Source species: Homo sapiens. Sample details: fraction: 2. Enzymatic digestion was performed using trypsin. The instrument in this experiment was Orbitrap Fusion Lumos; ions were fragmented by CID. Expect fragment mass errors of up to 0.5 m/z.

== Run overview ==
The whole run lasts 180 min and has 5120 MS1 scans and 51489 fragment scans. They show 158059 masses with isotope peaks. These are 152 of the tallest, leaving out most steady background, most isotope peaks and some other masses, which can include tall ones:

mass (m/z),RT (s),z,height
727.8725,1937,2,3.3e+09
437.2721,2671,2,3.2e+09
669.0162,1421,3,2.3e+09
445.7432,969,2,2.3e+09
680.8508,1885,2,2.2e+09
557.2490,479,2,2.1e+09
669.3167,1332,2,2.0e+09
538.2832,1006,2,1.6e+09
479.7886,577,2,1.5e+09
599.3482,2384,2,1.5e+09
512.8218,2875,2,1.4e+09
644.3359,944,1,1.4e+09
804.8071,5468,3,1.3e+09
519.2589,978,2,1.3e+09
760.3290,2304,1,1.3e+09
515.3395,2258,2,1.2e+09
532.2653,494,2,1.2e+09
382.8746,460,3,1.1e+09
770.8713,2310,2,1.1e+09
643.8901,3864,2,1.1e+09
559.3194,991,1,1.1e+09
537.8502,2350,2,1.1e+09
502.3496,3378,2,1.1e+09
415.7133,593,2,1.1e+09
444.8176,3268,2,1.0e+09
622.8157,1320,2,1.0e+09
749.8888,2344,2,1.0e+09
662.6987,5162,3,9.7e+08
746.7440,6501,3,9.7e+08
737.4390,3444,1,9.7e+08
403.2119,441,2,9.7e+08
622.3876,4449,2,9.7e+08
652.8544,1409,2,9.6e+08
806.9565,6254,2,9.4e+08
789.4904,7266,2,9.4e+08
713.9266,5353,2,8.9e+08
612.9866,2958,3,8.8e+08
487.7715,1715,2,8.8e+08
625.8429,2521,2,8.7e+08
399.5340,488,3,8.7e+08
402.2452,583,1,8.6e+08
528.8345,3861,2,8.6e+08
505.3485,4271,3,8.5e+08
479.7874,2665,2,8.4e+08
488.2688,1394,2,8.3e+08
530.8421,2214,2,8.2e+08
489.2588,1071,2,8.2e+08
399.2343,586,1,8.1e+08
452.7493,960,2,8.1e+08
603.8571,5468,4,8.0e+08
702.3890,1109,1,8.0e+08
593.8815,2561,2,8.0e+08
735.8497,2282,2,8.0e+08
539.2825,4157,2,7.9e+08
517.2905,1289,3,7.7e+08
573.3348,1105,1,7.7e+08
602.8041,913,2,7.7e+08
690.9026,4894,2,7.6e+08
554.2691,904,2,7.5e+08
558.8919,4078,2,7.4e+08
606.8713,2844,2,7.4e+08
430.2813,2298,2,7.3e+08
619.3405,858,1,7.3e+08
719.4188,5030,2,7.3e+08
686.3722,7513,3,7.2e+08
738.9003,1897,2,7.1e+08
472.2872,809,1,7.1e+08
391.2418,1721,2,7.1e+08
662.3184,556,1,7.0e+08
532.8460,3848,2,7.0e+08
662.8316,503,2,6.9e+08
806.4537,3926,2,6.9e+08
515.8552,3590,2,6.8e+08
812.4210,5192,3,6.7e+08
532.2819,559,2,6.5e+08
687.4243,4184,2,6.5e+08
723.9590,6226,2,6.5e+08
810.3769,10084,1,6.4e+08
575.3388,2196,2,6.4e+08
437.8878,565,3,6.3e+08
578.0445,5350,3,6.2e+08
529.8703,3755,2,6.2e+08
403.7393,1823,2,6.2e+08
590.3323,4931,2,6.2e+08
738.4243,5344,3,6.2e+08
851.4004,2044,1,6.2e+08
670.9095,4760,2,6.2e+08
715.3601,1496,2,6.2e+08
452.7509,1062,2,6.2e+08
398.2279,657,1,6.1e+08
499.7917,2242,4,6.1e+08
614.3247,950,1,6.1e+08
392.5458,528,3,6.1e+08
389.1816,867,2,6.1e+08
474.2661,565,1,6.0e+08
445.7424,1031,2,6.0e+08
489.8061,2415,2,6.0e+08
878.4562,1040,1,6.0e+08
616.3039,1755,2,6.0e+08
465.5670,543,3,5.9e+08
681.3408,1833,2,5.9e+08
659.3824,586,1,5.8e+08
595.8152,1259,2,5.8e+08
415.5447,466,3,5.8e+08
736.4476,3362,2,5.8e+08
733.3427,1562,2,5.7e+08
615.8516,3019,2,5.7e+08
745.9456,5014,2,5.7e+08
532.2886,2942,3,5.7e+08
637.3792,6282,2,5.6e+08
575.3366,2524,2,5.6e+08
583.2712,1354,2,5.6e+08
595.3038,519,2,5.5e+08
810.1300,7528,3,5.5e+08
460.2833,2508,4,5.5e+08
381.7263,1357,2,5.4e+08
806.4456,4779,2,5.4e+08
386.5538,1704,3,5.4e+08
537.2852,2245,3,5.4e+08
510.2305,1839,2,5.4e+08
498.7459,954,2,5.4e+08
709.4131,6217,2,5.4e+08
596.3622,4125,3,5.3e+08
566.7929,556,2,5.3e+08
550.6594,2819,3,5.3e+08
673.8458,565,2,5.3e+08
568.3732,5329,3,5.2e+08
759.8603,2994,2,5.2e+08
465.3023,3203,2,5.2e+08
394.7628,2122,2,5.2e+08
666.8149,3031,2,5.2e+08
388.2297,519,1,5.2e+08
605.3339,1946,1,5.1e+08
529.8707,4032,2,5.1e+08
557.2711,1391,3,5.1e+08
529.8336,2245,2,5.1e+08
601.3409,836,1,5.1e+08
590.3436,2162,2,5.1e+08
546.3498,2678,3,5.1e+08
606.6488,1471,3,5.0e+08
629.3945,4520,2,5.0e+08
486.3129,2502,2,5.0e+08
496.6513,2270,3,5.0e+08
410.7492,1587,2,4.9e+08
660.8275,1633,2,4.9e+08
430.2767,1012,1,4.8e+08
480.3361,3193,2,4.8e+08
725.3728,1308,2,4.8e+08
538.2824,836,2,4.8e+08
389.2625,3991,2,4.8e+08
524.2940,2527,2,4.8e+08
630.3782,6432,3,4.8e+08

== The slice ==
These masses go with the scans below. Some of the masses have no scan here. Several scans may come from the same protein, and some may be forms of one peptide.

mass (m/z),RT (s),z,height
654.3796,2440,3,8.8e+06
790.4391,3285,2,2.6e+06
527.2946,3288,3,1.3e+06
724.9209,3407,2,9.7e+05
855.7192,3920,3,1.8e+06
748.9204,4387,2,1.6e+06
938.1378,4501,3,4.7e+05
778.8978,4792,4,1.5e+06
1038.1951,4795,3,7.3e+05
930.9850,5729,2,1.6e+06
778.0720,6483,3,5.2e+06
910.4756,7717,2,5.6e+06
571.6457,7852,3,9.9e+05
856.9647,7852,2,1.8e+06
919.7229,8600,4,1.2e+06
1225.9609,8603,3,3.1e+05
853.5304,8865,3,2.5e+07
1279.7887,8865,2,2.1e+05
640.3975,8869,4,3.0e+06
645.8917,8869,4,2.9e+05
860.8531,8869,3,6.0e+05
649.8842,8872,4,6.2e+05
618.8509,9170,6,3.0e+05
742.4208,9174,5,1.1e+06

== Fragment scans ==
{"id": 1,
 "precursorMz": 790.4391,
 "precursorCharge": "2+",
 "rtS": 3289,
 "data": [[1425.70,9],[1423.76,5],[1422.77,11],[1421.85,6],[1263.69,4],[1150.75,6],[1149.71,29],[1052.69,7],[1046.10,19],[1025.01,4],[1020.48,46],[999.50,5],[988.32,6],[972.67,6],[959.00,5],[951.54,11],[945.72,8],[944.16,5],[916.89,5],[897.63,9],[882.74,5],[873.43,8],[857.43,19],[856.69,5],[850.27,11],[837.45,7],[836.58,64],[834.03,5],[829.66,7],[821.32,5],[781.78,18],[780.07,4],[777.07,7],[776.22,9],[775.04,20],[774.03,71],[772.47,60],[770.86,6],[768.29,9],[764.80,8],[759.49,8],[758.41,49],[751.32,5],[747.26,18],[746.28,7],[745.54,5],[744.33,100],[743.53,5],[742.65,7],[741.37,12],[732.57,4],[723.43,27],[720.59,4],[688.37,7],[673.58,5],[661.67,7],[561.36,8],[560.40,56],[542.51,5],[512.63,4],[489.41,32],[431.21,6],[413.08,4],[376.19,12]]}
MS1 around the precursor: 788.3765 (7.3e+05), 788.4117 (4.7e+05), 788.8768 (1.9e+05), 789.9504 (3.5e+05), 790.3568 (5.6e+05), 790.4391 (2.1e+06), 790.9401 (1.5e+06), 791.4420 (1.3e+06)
Annotated peaks: 376.19: y1 | 431.21: b2 | 560.40: y3 | 561.36: y3+i | 723.43: y4 | 744.33: b5 | 781.78: precursor-H2O²⁺ | 836.58: y5 | 837.45: y5+i | 857.43: b6 | 951.54: y6 | 1020.48: b7 | 1052.69: y7 | 1149.71: y8 | 1150.75: y8+i | 1263.69: y9
Proposed peptides:
  (+229.16)-SNPTDIYPSK(+229.16) (0.99)

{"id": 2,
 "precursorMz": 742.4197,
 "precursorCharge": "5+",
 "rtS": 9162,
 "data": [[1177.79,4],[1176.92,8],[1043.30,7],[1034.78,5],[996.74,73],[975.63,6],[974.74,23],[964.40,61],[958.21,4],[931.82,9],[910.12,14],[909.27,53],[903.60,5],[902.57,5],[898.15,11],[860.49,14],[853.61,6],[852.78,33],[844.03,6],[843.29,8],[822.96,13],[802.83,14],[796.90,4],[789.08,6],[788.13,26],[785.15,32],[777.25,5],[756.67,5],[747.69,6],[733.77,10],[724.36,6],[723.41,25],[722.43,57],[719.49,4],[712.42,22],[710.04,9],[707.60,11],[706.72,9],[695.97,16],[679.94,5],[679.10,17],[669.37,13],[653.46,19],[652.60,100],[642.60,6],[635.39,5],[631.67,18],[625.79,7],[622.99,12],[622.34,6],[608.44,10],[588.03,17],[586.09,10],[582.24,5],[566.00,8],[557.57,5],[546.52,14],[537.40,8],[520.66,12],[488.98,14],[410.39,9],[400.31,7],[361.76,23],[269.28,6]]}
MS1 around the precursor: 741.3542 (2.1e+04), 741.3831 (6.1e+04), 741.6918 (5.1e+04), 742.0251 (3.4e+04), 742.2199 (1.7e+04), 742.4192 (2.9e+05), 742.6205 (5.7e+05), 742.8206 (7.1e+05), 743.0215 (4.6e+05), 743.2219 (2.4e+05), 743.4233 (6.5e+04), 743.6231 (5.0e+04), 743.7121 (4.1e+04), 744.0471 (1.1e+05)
Annotated peaks: 269.28: b3²⁺ | 361.76: b5²⁺ | 400.31: b2 | 410.39: b6²⁺ | 488.98: y6²⁺ | 537.40: b3 | 546.52: y7²⁺ | 566.00: b9²⁺ | 588.03: b15³⁺ | 608.44: b4 | 622.34: b10²⁺ | 631.67: b16³⁺ | 652.60: y9²⁺ | 669.37: b17³⁺ | 679.10: b11²⁺ | 695.97: y16³⁺ | 710.04: y10²⁺ | 712.42: b18³⁺ | 722.43: b5 | 723.41: b5+i | 785.15: y19³⁺ | 788.13: y12²⁺ | 802.83: b21³⁺ | 852.78: y13²⁺ | 860.49: y21³⁺ | 898.15: y22³⁺ | 909.27: y14²⁺ | 931.82: y23³⁺ | 974.74: y15²⁺ | 1043.30: y16²⁺ | 1176.92: y19²⁺
Proposed peptides:
  (+229.16)-AVHANPPTLLLPVAHMLEVGDPDDLAFLRK(+229.16) (0.99)

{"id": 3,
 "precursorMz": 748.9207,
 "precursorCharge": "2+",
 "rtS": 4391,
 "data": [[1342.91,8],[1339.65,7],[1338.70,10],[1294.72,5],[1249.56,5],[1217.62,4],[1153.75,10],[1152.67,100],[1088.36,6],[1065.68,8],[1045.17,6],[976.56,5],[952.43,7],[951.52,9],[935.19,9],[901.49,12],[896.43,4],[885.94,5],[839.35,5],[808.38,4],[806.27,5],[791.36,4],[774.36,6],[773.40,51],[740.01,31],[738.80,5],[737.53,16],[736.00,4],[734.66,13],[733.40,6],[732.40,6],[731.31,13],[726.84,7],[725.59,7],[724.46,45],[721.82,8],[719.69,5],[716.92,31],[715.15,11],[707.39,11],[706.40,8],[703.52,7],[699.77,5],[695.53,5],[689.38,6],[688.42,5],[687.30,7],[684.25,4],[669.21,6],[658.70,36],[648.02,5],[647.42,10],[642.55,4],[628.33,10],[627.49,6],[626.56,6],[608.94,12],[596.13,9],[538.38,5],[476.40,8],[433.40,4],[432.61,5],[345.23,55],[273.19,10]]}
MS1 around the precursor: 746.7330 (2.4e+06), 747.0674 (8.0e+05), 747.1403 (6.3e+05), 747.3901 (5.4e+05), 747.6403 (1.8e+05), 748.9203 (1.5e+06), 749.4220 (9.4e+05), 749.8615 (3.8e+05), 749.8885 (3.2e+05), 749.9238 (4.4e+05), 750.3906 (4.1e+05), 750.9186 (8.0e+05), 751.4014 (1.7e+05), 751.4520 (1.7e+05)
Annotated peaks: 345.23: b1 | 706.40: y4-H2O | 707.39: y4-NH3 | 724.46: y4 | 725.59: y4+i | 740.01: precursor-H2O²⁺ | 773.40: b5 | 774.36: b5+i | 901.49: b6 | 1065.68: y7 | 1152.67: y8 | 1153.75: y8+i
Proposed peptides:
  (+229.16)-N(+0.98)SILDQYGK(+229.16) (0.99)

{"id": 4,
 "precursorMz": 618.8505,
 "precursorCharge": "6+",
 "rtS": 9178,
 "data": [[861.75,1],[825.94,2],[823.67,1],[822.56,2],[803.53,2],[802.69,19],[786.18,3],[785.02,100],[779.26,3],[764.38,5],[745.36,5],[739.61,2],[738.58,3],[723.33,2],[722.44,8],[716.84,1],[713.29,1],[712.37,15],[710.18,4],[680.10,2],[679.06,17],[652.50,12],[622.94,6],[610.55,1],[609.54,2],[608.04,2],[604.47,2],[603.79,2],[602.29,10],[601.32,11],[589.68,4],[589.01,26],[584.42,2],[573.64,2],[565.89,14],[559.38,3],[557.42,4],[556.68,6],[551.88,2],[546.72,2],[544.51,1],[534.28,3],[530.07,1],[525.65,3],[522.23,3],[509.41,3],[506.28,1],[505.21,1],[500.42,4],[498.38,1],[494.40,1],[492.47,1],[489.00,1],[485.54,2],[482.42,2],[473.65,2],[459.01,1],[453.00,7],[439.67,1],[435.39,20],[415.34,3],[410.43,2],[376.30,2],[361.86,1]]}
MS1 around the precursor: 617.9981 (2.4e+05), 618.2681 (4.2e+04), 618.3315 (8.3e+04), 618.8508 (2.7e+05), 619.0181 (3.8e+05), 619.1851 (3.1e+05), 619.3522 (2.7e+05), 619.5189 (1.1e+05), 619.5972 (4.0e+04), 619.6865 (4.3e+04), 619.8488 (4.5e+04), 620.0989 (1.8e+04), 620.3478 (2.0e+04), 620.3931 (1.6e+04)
Same neutral mass as scan 2, at another charge and at about the same time. Shared peaks include that scan's b5, b9²⁺, b11²⁺, b18³⁺, b21³⁺, y9²⁺ and y19³⁺.
Annotated peaks: 376.30: y1 | 565.89: b9²⁺ | 652.50: y9²⁺ | 679.06: b11²⁺ | 712.37: b18³⁺ | 722.44: b5 | 723.33: b5+i | 785.02: y19³⁺ | 802.69: b21³⁺
Proposed peptides:
  (+229.16)-AVHANPPTLLLPVAHMLEVGDPDDLAFLRK(+229.16) (0.98)

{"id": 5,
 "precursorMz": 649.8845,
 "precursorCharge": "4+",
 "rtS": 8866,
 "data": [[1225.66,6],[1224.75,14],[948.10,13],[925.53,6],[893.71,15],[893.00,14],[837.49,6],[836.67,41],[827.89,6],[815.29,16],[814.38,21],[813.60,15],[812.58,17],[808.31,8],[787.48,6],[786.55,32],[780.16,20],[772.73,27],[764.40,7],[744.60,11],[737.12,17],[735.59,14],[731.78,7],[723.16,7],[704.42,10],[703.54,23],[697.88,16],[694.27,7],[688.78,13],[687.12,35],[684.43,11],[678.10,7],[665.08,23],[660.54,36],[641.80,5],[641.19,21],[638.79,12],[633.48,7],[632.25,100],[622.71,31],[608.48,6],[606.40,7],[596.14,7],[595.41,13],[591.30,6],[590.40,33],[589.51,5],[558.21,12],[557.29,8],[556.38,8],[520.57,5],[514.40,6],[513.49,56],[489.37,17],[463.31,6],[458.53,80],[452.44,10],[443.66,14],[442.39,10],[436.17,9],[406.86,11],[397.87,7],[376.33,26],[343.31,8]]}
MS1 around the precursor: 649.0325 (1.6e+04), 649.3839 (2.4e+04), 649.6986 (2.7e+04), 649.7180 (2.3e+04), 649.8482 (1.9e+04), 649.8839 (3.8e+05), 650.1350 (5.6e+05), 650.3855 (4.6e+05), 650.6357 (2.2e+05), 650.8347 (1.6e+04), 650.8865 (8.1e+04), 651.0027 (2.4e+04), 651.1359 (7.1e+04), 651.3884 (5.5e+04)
Annotated peaks: no assignments
Proposed peptides: no confident match

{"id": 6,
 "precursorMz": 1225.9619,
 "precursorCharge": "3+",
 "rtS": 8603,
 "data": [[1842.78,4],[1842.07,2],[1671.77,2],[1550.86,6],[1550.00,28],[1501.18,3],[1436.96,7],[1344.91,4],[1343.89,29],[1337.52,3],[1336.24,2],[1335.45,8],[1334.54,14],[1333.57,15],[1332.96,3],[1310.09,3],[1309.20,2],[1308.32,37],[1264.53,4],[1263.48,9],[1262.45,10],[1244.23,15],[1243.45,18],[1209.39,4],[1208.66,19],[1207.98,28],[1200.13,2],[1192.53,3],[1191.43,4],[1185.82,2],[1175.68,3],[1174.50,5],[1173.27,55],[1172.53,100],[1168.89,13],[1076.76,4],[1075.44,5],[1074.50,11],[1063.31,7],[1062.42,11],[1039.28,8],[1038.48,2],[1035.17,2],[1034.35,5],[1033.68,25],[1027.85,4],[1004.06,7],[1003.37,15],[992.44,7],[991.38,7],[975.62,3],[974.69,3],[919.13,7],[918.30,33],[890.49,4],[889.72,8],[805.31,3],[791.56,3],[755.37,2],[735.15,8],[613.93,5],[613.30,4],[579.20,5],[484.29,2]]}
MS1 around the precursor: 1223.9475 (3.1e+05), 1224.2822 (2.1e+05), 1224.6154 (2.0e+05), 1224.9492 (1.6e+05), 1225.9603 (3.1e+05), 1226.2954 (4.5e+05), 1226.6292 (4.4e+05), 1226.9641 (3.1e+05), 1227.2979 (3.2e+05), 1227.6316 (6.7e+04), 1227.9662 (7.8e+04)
Annotated peaks: 579.20: b4 | 613.30: y10²⁺ | 735.15: y12²⁺ | 791.56: y13²⁺ | 805.31: b6 | 889.72: y15²⁺ | 918.30: y16²⁺ | 974.69: y17²⁺ | 991.38: b7 | 1003.37: y18²⁺ | 1033.68: y29³⁺ | 1062.42: b8 | 1063.31: b8+i | 1074.50: y20²⁺ | 1172.53: y22²⁺ | 1173.27: b9-H2O | 1191.43: b9 | 1192.53: b9+i | 1207.98: y23²⁺ | 1208.66: y10-NH3 | 1243.45: y24²⁺ | 1262.45: b10 | 1263.48: b10+i | 1333.57: b11 | 1334.54: b11+i | 1671.77: b15
Proposed peptides:
  (+42.01)-MFEEPEWAEAAPVAAGLGPVISRPPPAASSQNK(+229.16) (0.99)

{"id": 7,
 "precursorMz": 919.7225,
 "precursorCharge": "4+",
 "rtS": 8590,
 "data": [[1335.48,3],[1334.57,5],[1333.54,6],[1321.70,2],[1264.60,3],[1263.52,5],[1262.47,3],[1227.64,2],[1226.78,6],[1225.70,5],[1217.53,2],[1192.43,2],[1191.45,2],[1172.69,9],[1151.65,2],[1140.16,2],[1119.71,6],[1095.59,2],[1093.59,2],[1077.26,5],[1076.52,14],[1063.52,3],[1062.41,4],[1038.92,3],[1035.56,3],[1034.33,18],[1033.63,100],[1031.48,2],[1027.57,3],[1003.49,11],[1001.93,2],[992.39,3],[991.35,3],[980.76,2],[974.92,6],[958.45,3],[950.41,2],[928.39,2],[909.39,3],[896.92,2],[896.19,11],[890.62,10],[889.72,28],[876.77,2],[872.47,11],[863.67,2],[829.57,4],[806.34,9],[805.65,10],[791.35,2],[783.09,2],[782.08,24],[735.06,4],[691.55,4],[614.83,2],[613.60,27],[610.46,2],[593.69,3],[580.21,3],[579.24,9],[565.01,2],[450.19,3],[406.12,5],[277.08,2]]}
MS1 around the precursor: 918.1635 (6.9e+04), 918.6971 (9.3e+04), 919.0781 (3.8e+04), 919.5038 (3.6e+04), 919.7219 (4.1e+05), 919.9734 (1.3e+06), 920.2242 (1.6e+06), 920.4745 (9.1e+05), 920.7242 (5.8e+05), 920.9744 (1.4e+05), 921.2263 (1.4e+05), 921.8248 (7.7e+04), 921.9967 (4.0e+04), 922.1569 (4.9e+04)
The same neutral mass as scan 6, in a different charge state and at about the same time. The peaks in common include that scan's b10, b11, y10²⁺, y12²⁺, y15²⁺, y17²⁺, y18²⁺ and y29³⁺.
Annotated peaks: 450.19: b3 | 565.01: y9²⁺ | 579.24: b4 | 580.21: b4+i | 613.60: y10²⁺ | 691.55: y11²⁺ | 735.06: y12²⁺ | 782.08: y22³⁺ | 805.65: y23³⁺ | 863.67: y6 | 872.47: y25³⁺ | 889.72: y15²⁺ | 896.19: y26³⁺ | 974.92: y17²⁺ | 991.35: b7 | 1003.49: y18²⁺ | 1033.63: y29³⁺ | 1034.33: a8 | 1062.41: b8 | 1063.52: b8+i | 1076.52: y30³⁺ | 1191.45: b9 | 1225.70: y10 | 1262.47: b10 | 1333.54: b11 | 1334.57: b11+i
Proposed peptides:
  (+42.01)-MFEEPEWAEAAPVAAGLGPVISRPPPAASSQNK(+229.16) (0.99)

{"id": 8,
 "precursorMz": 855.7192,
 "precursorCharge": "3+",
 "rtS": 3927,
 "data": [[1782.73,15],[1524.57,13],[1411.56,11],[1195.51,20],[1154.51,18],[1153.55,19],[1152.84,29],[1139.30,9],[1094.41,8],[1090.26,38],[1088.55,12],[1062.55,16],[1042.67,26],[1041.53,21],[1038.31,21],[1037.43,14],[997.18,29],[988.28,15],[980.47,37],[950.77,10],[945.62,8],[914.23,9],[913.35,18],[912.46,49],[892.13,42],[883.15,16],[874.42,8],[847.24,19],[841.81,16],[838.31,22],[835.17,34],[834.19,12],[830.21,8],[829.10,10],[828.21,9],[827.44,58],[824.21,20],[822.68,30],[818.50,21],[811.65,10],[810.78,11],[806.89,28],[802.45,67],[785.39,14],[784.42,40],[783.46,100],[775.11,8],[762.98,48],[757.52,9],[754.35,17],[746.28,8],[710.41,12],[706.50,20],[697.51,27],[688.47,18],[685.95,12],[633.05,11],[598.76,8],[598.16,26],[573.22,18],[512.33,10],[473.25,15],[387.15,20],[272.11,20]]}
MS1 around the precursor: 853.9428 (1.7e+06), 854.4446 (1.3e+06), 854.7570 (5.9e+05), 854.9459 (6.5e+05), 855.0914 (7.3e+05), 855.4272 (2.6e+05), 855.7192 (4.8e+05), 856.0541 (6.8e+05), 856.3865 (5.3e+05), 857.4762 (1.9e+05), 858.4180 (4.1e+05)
Annotated peaks: 272.11: y2 | 387.15: y3 | 473.25: b3 | 573.22: y5 | 685.95: y12²⁺ | 697.51: b12-H2O²⁺ | 706.50: b12²⁺ | 762.98: b13²⁺ | 783.46: y7 | 784.42: y7+i | 818.50: b14-H2O²⁺ | 822.68: y15²⁺ | 827.44: b14²⁺ | 883.15: b15-H2O²⁺ | 892.13: b15²⁺ | 912.46: y8 | 913.35: y8+i | 945.62: y17²⁺ | 997.18: b17²⁺ | 1037.43: b8 | 1041.53: y9 | 1090.26: b19²⁺ | 1094.41: b9 | 1195.51: b10 | 1411.56: b12 | 1524.57: b13 | 1782.73: b15
Proposed peptides:
  (+229.16)-GSVSDC(+57.02)SDGTSELEEPLGEDPR (0.99)

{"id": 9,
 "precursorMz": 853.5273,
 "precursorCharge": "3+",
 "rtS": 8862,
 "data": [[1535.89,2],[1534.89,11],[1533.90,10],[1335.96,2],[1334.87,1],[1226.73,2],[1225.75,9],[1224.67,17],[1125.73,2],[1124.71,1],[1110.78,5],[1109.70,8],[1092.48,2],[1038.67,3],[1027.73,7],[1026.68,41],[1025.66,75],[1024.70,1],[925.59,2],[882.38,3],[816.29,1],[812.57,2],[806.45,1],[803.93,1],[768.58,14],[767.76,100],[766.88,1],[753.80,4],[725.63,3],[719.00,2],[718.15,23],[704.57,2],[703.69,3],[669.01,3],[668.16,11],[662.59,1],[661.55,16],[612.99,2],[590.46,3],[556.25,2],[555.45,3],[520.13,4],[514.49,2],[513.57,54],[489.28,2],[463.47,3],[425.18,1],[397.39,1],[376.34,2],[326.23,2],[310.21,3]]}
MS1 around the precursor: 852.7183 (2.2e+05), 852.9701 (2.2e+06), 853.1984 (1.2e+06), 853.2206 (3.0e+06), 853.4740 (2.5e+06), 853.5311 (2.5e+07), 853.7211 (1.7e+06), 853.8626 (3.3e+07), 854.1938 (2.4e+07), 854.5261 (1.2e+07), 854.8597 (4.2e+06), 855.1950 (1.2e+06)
Annotated peaks: 376.34: y1 | 463.47: b6²⁺ | 513.57: y7²⁺ | 555.45: b8²⁺ | 590.46: y3 | 612.99: b9²⁺ | 661.55: b10²⁺ | 668.16: y10²⁺ | 703.69: y4 | 718.15: b11²⁺ | 725.63: y11²⁺ | 767.76: b12²⁺ | 925.59: b6 | 1025.66: y7 | 1026.68: y7+i | 1038.67: b7 | 1109.70: b8 | 1110.78: b8+i | 1124.71: y8 | 1224.67: b9 | 1225.75: b9+i | 1334.87: y10 | 1335.96: y10+i | 1533.90: b12 | 1534.89: b12+i
Proposed peptides:
  (+229.16)-LVNQQLLADPLVPPQLTIK(+229.16) (0.99)

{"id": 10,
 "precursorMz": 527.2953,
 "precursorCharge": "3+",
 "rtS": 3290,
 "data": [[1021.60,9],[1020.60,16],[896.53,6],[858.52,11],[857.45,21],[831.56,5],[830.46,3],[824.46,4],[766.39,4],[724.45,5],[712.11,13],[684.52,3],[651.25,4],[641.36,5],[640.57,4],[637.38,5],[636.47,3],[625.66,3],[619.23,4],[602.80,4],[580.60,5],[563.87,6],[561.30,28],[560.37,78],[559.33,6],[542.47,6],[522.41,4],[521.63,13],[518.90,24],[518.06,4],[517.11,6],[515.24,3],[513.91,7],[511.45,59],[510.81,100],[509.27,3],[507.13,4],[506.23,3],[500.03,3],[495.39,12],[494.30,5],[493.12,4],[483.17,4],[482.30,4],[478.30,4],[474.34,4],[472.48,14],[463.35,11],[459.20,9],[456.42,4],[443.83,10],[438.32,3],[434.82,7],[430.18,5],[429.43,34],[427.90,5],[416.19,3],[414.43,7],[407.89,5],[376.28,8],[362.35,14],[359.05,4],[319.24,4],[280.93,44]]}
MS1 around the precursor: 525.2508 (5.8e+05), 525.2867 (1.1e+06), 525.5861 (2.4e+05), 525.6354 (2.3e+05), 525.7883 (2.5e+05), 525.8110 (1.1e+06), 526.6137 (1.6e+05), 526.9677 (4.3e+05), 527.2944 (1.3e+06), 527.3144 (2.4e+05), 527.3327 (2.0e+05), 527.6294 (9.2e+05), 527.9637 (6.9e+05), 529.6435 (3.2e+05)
Same neutral mass as scan 1, at another charge and at about the same time. Recurring here: that scan's b6, b7, y1 and y3.
Annotated peaks: 280.93: y3²⁺ | 362.35: y4²⁺ | 376.28: y1 | 429.43: b6²⁺ | 463.35: y2 | 510.81: b7²⁺ | 521.63: precursor-H2O³⁺ | 559.33: b8²⁺ | 560.37: y3 | 561.30: y3+i | 602.80: b9²⁺ | 857.45: b6 | 858.52: b6+i | 1020.60: b7 | 1021.60: b7+i
Proposed peptides:
  (+229.16)-SNPTDIYPSK(+229.16) (0.90)

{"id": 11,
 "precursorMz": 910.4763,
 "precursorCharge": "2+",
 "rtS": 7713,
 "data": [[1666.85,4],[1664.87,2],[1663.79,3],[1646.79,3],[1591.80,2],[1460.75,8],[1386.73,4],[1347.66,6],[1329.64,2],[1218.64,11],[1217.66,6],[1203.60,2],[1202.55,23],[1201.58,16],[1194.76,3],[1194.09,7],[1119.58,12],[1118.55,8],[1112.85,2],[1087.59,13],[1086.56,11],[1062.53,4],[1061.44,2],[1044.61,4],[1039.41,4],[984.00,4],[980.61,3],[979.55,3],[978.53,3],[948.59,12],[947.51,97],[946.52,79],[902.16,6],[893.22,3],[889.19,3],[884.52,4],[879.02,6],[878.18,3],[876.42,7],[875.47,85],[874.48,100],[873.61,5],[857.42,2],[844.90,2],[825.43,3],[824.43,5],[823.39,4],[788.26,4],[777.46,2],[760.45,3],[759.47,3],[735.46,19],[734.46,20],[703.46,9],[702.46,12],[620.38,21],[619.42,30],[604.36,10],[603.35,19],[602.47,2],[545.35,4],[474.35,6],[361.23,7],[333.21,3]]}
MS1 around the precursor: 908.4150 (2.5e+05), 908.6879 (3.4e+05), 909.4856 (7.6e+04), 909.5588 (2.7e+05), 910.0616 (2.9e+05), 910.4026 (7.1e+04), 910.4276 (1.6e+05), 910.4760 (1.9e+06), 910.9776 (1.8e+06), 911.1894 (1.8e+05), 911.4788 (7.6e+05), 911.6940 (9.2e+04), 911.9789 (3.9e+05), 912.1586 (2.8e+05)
Annotated peaks: 333.21: a1 | 361.23: b1 | 474.35: b2 | 602.47: y5-NH3 | 603.35: b3 | 604.36: b3+i | 619.42: y5 | 702.46: b4 | 734.46: y6 | 759.47: b5 | 857.42: b6-NH3 | 874.48: b6 | 946.52: y8 | 1044.61: y9-NH3 | 1061.44: y9 | 1086.56: b8 | 1118.55: y10 | 1201.58: b9 | 1217.66: y11 | 1329.64: y12-NH3
Proposed peptides:
  (+229.16)-MLEVGDPDDLAFLR (0.99)

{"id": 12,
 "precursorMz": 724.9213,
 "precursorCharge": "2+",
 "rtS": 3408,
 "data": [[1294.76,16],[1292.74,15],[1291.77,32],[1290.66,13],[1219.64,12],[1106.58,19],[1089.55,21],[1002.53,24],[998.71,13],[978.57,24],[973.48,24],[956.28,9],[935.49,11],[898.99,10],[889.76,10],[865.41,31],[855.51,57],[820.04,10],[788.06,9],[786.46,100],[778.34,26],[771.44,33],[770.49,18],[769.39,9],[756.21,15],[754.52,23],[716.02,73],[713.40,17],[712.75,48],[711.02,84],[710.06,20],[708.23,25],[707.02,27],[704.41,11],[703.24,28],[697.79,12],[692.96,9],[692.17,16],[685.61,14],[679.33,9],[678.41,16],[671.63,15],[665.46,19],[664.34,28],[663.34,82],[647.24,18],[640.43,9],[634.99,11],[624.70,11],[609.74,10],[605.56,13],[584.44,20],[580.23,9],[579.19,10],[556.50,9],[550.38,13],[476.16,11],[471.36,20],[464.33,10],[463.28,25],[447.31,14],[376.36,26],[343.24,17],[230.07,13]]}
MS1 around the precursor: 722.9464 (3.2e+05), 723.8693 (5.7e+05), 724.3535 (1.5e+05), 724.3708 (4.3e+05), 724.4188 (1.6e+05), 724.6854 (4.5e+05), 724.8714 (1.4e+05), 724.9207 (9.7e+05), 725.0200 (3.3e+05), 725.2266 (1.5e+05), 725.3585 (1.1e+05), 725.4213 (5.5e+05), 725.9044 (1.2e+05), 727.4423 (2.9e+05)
Annotated peaks: 343.24: b1 | 376.36: y1 | 447.31: y2 | 471.36: b2 | 584.44: b3 | 663.34: y4 | 664.34: y4+i | 716.02: precursor-H2O²⁺ | 769.39: b5-NH3 | 778.34: y5 | 786.46: b5 | 855.51: b6-H2O | 865.41: y6 | 978.57: y7 | 1002.53: b7 | 1089.55: y8-NH3 | 1106.58: y8
Proposed peptides:
  (+229.16)-IQLSDSEAK(+229.16) (0.99)

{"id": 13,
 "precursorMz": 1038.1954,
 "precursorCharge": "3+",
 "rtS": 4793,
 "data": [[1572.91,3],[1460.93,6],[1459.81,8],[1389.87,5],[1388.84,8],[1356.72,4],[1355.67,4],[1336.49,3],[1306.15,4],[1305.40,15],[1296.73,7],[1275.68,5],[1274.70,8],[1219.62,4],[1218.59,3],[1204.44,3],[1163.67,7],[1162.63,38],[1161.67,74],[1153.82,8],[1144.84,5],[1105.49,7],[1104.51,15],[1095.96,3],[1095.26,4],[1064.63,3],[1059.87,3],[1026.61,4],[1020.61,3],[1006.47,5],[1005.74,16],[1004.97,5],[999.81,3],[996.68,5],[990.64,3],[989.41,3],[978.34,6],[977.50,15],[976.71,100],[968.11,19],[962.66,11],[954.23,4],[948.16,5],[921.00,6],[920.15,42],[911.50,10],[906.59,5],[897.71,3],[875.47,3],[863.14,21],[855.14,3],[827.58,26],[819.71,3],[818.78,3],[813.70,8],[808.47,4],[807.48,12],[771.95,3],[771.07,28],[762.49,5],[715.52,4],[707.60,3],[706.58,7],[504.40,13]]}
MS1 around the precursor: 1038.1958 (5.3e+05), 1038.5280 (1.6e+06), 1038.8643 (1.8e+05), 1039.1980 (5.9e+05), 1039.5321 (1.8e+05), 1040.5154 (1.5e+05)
Annotated peaks: 504.40: y2 | 771.07: b12²⁺ | 807.48: y5 | 808.47: y5+i | 827.58: b13²⁺ | 863.14: b14²⁺ | 875.47: b6 | 906.59: y6 | 920.15: b15²⁺ | 948.16: y16²⁺ | 976.71: b16²⁺ | 1064.63: y8 | 1104.51: b8 | 1105.49: b8+i | 1153.82: b20²⁺ | 1161.67: y9 | 1162.63: y9+i | 1218.59: b9 | 1274.70: y10 | 1275.68: y10+i | 1305.40: b23²⁺ | 1355.67: b10 | 1356.72: b10+i | 1388.84: y11 | 1389.87: y11+i | 1459.81: y12 | 1460.93: y12+i | 1572.91: y13
Proposed peptides:
  (+229.16)-LVC(+57.02)SGENDNHGQIANLPSAVTSDQK(+229.16) (0.99)

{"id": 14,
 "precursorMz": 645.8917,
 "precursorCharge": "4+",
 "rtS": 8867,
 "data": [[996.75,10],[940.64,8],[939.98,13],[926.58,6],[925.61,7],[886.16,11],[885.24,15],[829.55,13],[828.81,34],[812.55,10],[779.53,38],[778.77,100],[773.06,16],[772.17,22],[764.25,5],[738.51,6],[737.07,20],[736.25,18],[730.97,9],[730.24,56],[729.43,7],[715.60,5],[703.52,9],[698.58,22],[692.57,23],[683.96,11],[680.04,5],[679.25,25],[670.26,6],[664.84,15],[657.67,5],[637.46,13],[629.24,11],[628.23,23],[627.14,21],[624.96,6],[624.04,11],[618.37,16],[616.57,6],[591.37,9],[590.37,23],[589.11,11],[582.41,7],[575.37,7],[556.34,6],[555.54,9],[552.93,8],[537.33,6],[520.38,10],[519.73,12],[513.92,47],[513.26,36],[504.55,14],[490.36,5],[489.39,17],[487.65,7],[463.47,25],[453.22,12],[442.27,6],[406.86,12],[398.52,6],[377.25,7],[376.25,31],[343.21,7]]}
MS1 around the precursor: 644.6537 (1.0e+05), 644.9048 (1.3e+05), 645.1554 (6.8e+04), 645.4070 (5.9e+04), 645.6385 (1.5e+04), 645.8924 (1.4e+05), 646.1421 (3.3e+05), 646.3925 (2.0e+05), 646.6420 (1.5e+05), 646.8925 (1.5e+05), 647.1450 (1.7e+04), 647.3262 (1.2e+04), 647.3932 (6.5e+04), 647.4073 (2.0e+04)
Compared with scan 9, this peptide measures about 21.98 Da heavier. Recurring here: that scan's b6, y1, y3, y4 and y7²⁺. Shifted by that mass, divided by the ion's charge: scan 9's b9²⁺ to 624.04, b12²⁺ to 778.77.
Annotated peaks: 343.21: b1 | 376.25: y1 | 377.25: y1+i | 442.27: b2 | 489.39: y2 | 490.36: y2+i | 513.26: y7²⁺ | 590.37: y3 | 591.37: y3+i | 624.04: b9²⁺ | 703.52: y4 | 772.17: y12²⁺ | 778.77: b12²⁺ | 812.55: b5 | 828.81: y13²⁺ | 885.24: y14²⁺ | 925.61: b6
Proposed peptides:
  (+229.16)-LVNQQLLADPLVPPQLTIK(+229.16) with a sodium ion in place of a proton (+21.982 Da); the site is not settled (0.90)

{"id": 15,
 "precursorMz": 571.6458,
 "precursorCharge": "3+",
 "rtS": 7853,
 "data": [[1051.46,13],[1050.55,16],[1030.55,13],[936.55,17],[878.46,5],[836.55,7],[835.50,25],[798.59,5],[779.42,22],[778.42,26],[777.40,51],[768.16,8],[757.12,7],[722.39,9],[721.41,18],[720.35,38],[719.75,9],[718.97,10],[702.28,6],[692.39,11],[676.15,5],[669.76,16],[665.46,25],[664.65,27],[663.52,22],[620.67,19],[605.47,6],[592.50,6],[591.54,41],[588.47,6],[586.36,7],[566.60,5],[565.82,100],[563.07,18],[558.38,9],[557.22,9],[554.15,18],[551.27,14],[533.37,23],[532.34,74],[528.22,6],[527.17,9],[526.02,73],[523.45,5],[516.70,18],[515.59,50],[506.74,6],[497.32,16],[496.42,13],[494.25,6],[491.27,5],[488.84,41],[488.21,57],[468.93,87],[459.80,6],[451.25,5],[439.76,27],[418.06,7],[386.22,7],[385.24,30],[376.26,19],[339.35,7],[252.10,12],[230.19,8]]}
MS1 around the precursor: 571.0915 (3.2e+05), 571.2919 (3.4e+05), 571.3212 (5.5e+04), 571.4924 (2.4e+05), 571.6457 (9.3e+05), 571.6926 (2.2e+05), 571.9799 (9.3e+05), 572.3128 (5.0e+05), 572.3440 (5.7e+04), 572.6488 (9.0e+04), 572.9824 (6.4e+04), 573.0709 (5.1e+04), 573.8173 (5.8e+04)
Annotated peaks: 385.24: y3 | 386.22: y3+i | 439.76: y8²⁺ | 459.80: b6-H2O²⁺ | 468.93: b6²⁺ | 488.21: b7-H2O²⁺ | 494.25: b2 | 496.42: y9²⁺ | 497.32: b7²⁺ | 526.02: b8²⁺ | 532.34: y4 | 533.37: y4+i | 554.15: y10²⁺ | 565.82: precursor-H2O³⁺ | 591.54: b9²⁺ | 720.35: y6 | 721.41: y6+i | 777.40: y7 | 778.42: y7+i | 835.50: b5 | 836.55: b5+i | 878.46: y8 | 936.55: b6 | 1050.55: b8 | 1051.46: b8+i
Proposed peptides:
  (+229.16)-YTLDLTGGMFPLR (0.99)

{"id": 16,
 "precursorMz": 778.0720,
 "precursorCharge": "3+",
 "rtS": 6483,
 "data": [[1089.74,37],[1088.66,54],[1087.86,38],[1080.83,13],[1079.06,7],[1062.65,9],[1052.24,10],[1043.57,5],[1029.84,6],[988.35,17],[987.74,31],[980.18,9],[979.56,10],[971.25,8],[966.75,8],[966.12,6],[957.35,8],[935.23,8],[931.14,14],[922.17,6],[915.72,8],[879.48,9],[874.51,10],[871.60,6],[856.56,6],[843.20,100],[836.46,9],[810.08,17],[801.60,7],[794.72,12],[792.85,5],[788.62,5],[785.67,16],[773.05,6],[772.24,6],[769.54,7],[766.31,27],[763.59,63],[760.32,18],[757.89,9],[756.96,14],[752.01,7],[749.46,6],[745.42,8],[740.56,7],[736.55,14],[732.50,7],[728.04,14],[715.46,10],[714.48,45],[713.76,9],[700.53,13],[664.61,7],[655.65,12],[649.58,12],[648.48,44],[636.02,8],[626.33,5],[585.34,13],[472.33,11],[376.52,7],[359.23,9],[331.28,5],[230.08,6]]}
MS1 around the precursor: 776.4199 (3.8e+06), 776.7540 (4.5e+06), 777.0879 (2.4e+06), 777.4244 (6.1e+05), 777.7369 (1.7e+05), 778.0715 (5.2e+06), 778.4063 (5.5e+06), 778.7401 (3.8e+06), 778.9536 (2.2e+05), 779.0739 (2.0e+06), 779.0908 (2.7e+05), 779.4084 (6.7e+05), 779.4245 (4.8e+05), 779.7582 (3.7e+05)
Annotated peaks: 331.28: a1 | 359.23: b1 | 472.33: b2 | 585.34: b3 or y9²⁺ | 636.02: y10²⁺ | 648.48: y4 | 649.58: y4+i | 700.53: y11-H2O²⁺ | 714.48: b4 | 715.46: b4+i | 745.42: y5-H2O | 763.59: y5 | 766.31: y12²⁺ | 785.67: b12²⁺ | 801.60: b5 | 810.08: y13²⁺ | 843.20: b13²⁺ | 871.60: b14²⁺ | 874.51: y14²⁺ | 931.14: y15²⁺ | 957.35: y7 | 987.74: y16²⁺ | 1062.65: b7
Proposed peptides:
  (+229.16)-ELLESNFTLVGDDGTNK(+229.16) plus a sodium ion in place of a proton (+21.982 Da), site not determined (0.90)

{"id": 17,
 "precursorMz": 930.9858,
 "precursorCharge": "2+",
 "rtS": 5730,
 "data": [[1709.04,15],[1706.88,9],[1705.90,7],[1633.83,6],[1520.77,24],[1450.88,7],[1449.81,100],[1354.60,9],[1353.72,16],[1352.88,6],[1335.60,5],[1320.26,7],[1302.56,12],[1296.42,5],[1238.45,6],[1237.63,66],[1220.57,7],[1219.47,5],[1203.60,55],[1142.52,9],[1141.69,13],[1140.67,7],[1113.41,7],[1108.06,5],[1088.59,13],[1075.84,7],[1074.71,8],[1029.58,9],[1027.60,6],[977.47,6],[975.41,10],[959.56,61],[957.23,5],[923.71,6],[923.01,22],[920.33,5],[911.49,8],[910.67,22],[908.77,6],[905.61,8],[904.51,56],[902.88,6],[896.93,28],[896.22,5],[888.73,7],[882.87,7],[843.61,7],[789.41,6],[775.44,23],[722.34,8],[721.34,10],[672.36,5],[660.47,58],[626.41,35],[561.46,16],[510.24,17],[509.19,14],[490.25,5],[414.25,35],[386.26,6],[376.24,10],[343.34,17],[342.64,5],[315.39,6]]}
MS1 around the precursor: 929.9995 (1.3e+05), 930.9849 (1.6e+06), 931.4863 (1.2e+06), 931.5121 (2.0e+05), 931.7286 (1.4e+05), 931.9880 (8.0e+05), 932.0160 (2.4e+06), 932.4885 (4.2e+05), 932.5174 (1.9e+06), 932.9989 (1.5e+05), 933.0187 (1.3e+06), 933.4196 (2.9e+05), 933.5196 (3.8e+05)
Annotated peaks: no assignments
Proposed peptides: not identified

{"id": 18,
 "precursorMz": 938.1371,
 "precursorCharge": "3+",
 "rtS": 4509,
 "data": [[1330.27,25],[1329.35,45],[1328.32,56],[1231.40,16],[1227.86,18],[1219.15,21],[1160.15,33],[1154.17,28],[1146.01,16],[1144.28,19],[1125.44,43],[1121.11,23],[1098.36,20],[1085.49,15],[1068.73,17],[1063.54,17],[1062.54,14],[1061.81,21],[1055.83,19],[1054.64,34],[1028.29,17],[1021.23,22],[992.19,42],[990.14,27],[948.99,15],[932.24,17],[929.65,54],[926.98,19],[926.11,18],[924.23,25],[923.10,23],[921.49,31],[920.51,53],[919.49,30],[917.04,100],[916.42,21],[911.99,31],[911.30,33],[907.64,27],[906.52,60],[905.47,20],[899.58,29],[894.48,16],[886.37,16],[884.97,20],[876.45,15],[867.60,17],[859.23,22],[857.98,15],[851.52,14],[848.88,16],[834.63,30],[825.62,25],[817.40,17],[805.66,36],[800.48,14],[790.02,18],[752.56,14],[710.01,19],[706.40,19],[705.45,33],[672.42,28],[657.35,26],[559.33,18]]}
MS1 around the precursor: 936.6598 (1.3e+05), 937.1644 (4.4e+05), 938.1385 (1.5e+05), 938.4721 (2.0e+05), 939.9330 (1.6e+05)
Annotated peaks: 559.33: b3 | 705.45: y4 | 706.40: y4+i | 710.01: b8²⁺ | 790.02: b9²⁺ | 817.40: b5 | 825.62: b10²⁺ | 834.63: y5 | 876.45: y11²⁺ | 1054.64: b14²⁺ | 1063.54: y14²⁺ | 1098.36: b15²⁺ | 1227.86: y17²⁺
Proposed peptides:
  (+229.16)-EAEEEDEK(+229.16)C(+57.02)ASELESLEK(+229.16) (0.99)

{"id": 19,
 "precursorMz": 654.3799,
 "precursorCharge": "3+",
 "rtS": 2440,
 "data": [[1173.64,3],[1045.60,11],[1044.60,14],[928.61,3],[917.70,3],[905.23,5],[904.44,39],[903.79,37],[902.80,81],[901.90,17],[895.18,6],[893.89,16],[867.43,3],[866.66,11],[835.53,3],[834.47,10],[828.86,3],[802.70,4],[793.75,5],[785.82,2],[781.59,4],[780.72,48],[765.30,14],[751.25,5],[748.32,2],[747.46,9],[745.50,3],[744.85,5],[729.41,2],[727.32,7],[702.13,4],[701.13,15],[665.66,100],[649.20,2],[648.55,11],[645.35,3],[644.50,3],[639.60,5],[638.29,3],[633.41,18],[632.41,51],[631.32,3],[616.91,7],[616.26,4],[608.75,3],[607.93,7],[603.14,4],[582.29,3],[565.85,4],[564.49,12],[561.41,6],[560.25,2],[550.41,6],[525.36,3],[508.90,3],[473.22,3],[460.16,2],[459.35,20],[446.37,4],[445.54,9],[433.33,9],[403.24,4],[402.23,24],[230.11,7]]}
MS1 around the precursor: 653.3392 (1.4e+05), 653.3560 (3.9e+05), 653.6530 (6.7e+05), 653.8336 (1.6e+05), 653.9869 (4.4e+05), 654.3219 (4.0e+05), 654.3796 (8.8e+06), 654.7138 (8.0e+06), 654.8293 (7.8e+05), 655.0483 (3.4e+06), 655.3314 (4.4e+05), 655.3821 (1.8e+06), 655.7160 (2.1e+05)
Annotated peaks: 402.23: b2 | 403.24: b2+i | 433.33: y2 | 459.35: b5²⁺ | 473.22: b3 | 560.25: b4 | 561.41: y3 | 564.49: b7²⁺ | 607.93: b8²⁺ | 632.41: y4 | 633.41: y4+i | 648.55: precursor-H2O³⁺ | 665.66: b9²⁺ | 701.13: b10²⁺ | 729.41: y5-H2O | 747.46: y5 | 748.32: y5+i | 765.30: b11²⁺ | 780.72: y11²⁺ | 834.47: y6 | 835.53: y6+i | 917.70: b5 | 1044.60: y8 | 1045.60: y8+i
Proposed peptides:
  (+229.16)-GDASK(+229.16)PLSDAQGK(+229.16) (0.99)

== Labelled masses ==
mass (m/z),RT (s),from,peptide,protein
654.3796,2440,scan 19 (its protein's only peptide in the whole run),(+229.16)-GDASK(+229.16)PLSDAQGK(+229.16),ZNF830 (rests on one peptide)
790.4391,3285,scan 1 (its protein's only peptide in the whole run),(+229.16)-SNPTDIYPSK(+229.16),TSC2 (rests on one peptide)
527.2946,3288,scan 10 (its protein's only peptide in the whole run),(+229.16)-SNPTDIYPSK(+229.16),TSC2 (rests on one peptide)
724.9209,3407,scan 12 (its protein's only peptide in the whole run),(+229.16)-IQLSDSEAK(+229.16),FAN1 (rests on one peptide)
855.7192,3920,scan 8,(+229.16)-GSVSDC(+57.02)SDGTSELEEPLGEDPR,ERF
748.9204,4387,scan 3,(+229.16)-N(+0.98)SILDQYGK(+229.16),AHCTF1
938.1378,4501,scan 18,(+229.16)-EAEEEDEK(+229.16)C(+57.02)ASELESLEK(+229.16),NDC80
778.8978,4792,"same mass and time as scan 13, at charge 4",(+229.16)-LVC(+57.02)SGENDNHGQIANLPSAVTSDQK(+229.16),AHCTF1
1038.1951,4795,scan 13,(+229.16)-LVC(+57.02)SGENDNHGQIANLPSAVTSDQK(+229.16),AHCTF1
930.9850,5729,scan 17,unknown,-
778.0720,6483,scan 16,"(+229.16)-ELLESNFTLVGDDGTNK(+229.16) plus a sodium ion in place of a proton (+21.982 Da), site not determined",CCDC47
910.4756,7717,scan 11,(+229.16)-MLEVGDPDDLAFLR,MOGS
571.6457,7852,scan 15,(+229.16)-YTLDLTGGMFPLR,AHCTF1
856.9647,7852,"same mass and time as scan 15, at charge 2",(+229.16)-YTLDLTGGMFPLR,AHCTF1
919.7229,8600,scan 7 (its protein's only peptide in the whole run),(+42.01)-MFEEPEWAEAAPVAAGLGPVISRPPPAASSQNK(+229.16),RRP8 (rests on one peptide)
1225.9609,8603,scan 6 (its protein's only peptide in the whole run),(+42.01)-MFEEPEWAEAAPVAAGLGPVISRPPPAASSQNK(+229.16),RRP8 (rests on one peptide)
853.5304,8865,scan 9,(+229.16)-LVNQQLLADPLVPPQLTIK(+229.16),NDUFS1
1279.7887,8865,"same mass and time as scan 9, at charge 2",(+229.16)-LVNQQLLADPLVPPQLTIK(+229.16),NDUFS1
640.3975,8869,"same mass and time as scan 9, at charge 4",(+229.16)-LVNQQLLADPLVPPQLTIK(+229.16),NDUFS1
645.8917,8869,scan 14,(+229.16)-LVNQQLLADPLVPPQLTIK(+229.16) with a sodium ion in place of a proton (+21.982 Da) (unlocalised),NDUFS1
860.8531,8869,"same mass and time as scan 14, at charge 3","(+229.16)-LVNQQLLADPLVPPQLTIK(+229.16), carrying a sodium ion in place of a proton (+21.982 Da) at an undetermined site",NDUFS1
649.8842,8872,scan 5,unknown,-
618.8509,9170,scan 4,(+229.16)-AVHANPPTLLLPVAHMLEVGDPDDLAFLRK(+229.16),MOGS
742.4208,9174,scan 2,(+229.16)-AVHANPPTLLLPVAHMLEVGDPDDLAFLRK(+229.16),MOGS

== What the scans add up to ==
- Scans 2, 4 and 11: 2 peptides of Mannosyl-oligosaccharide glucosidase (MOGS, Q13724). These scans cover residues 507-536 of its 837 residues.
- Scans 3, 13 and 15: 3 peptides of Protein ELYS (AHCTF1, Q8WYP5). These scans cover residues 331-343, 994-1002 and 1626-1650 of its 2266 residues.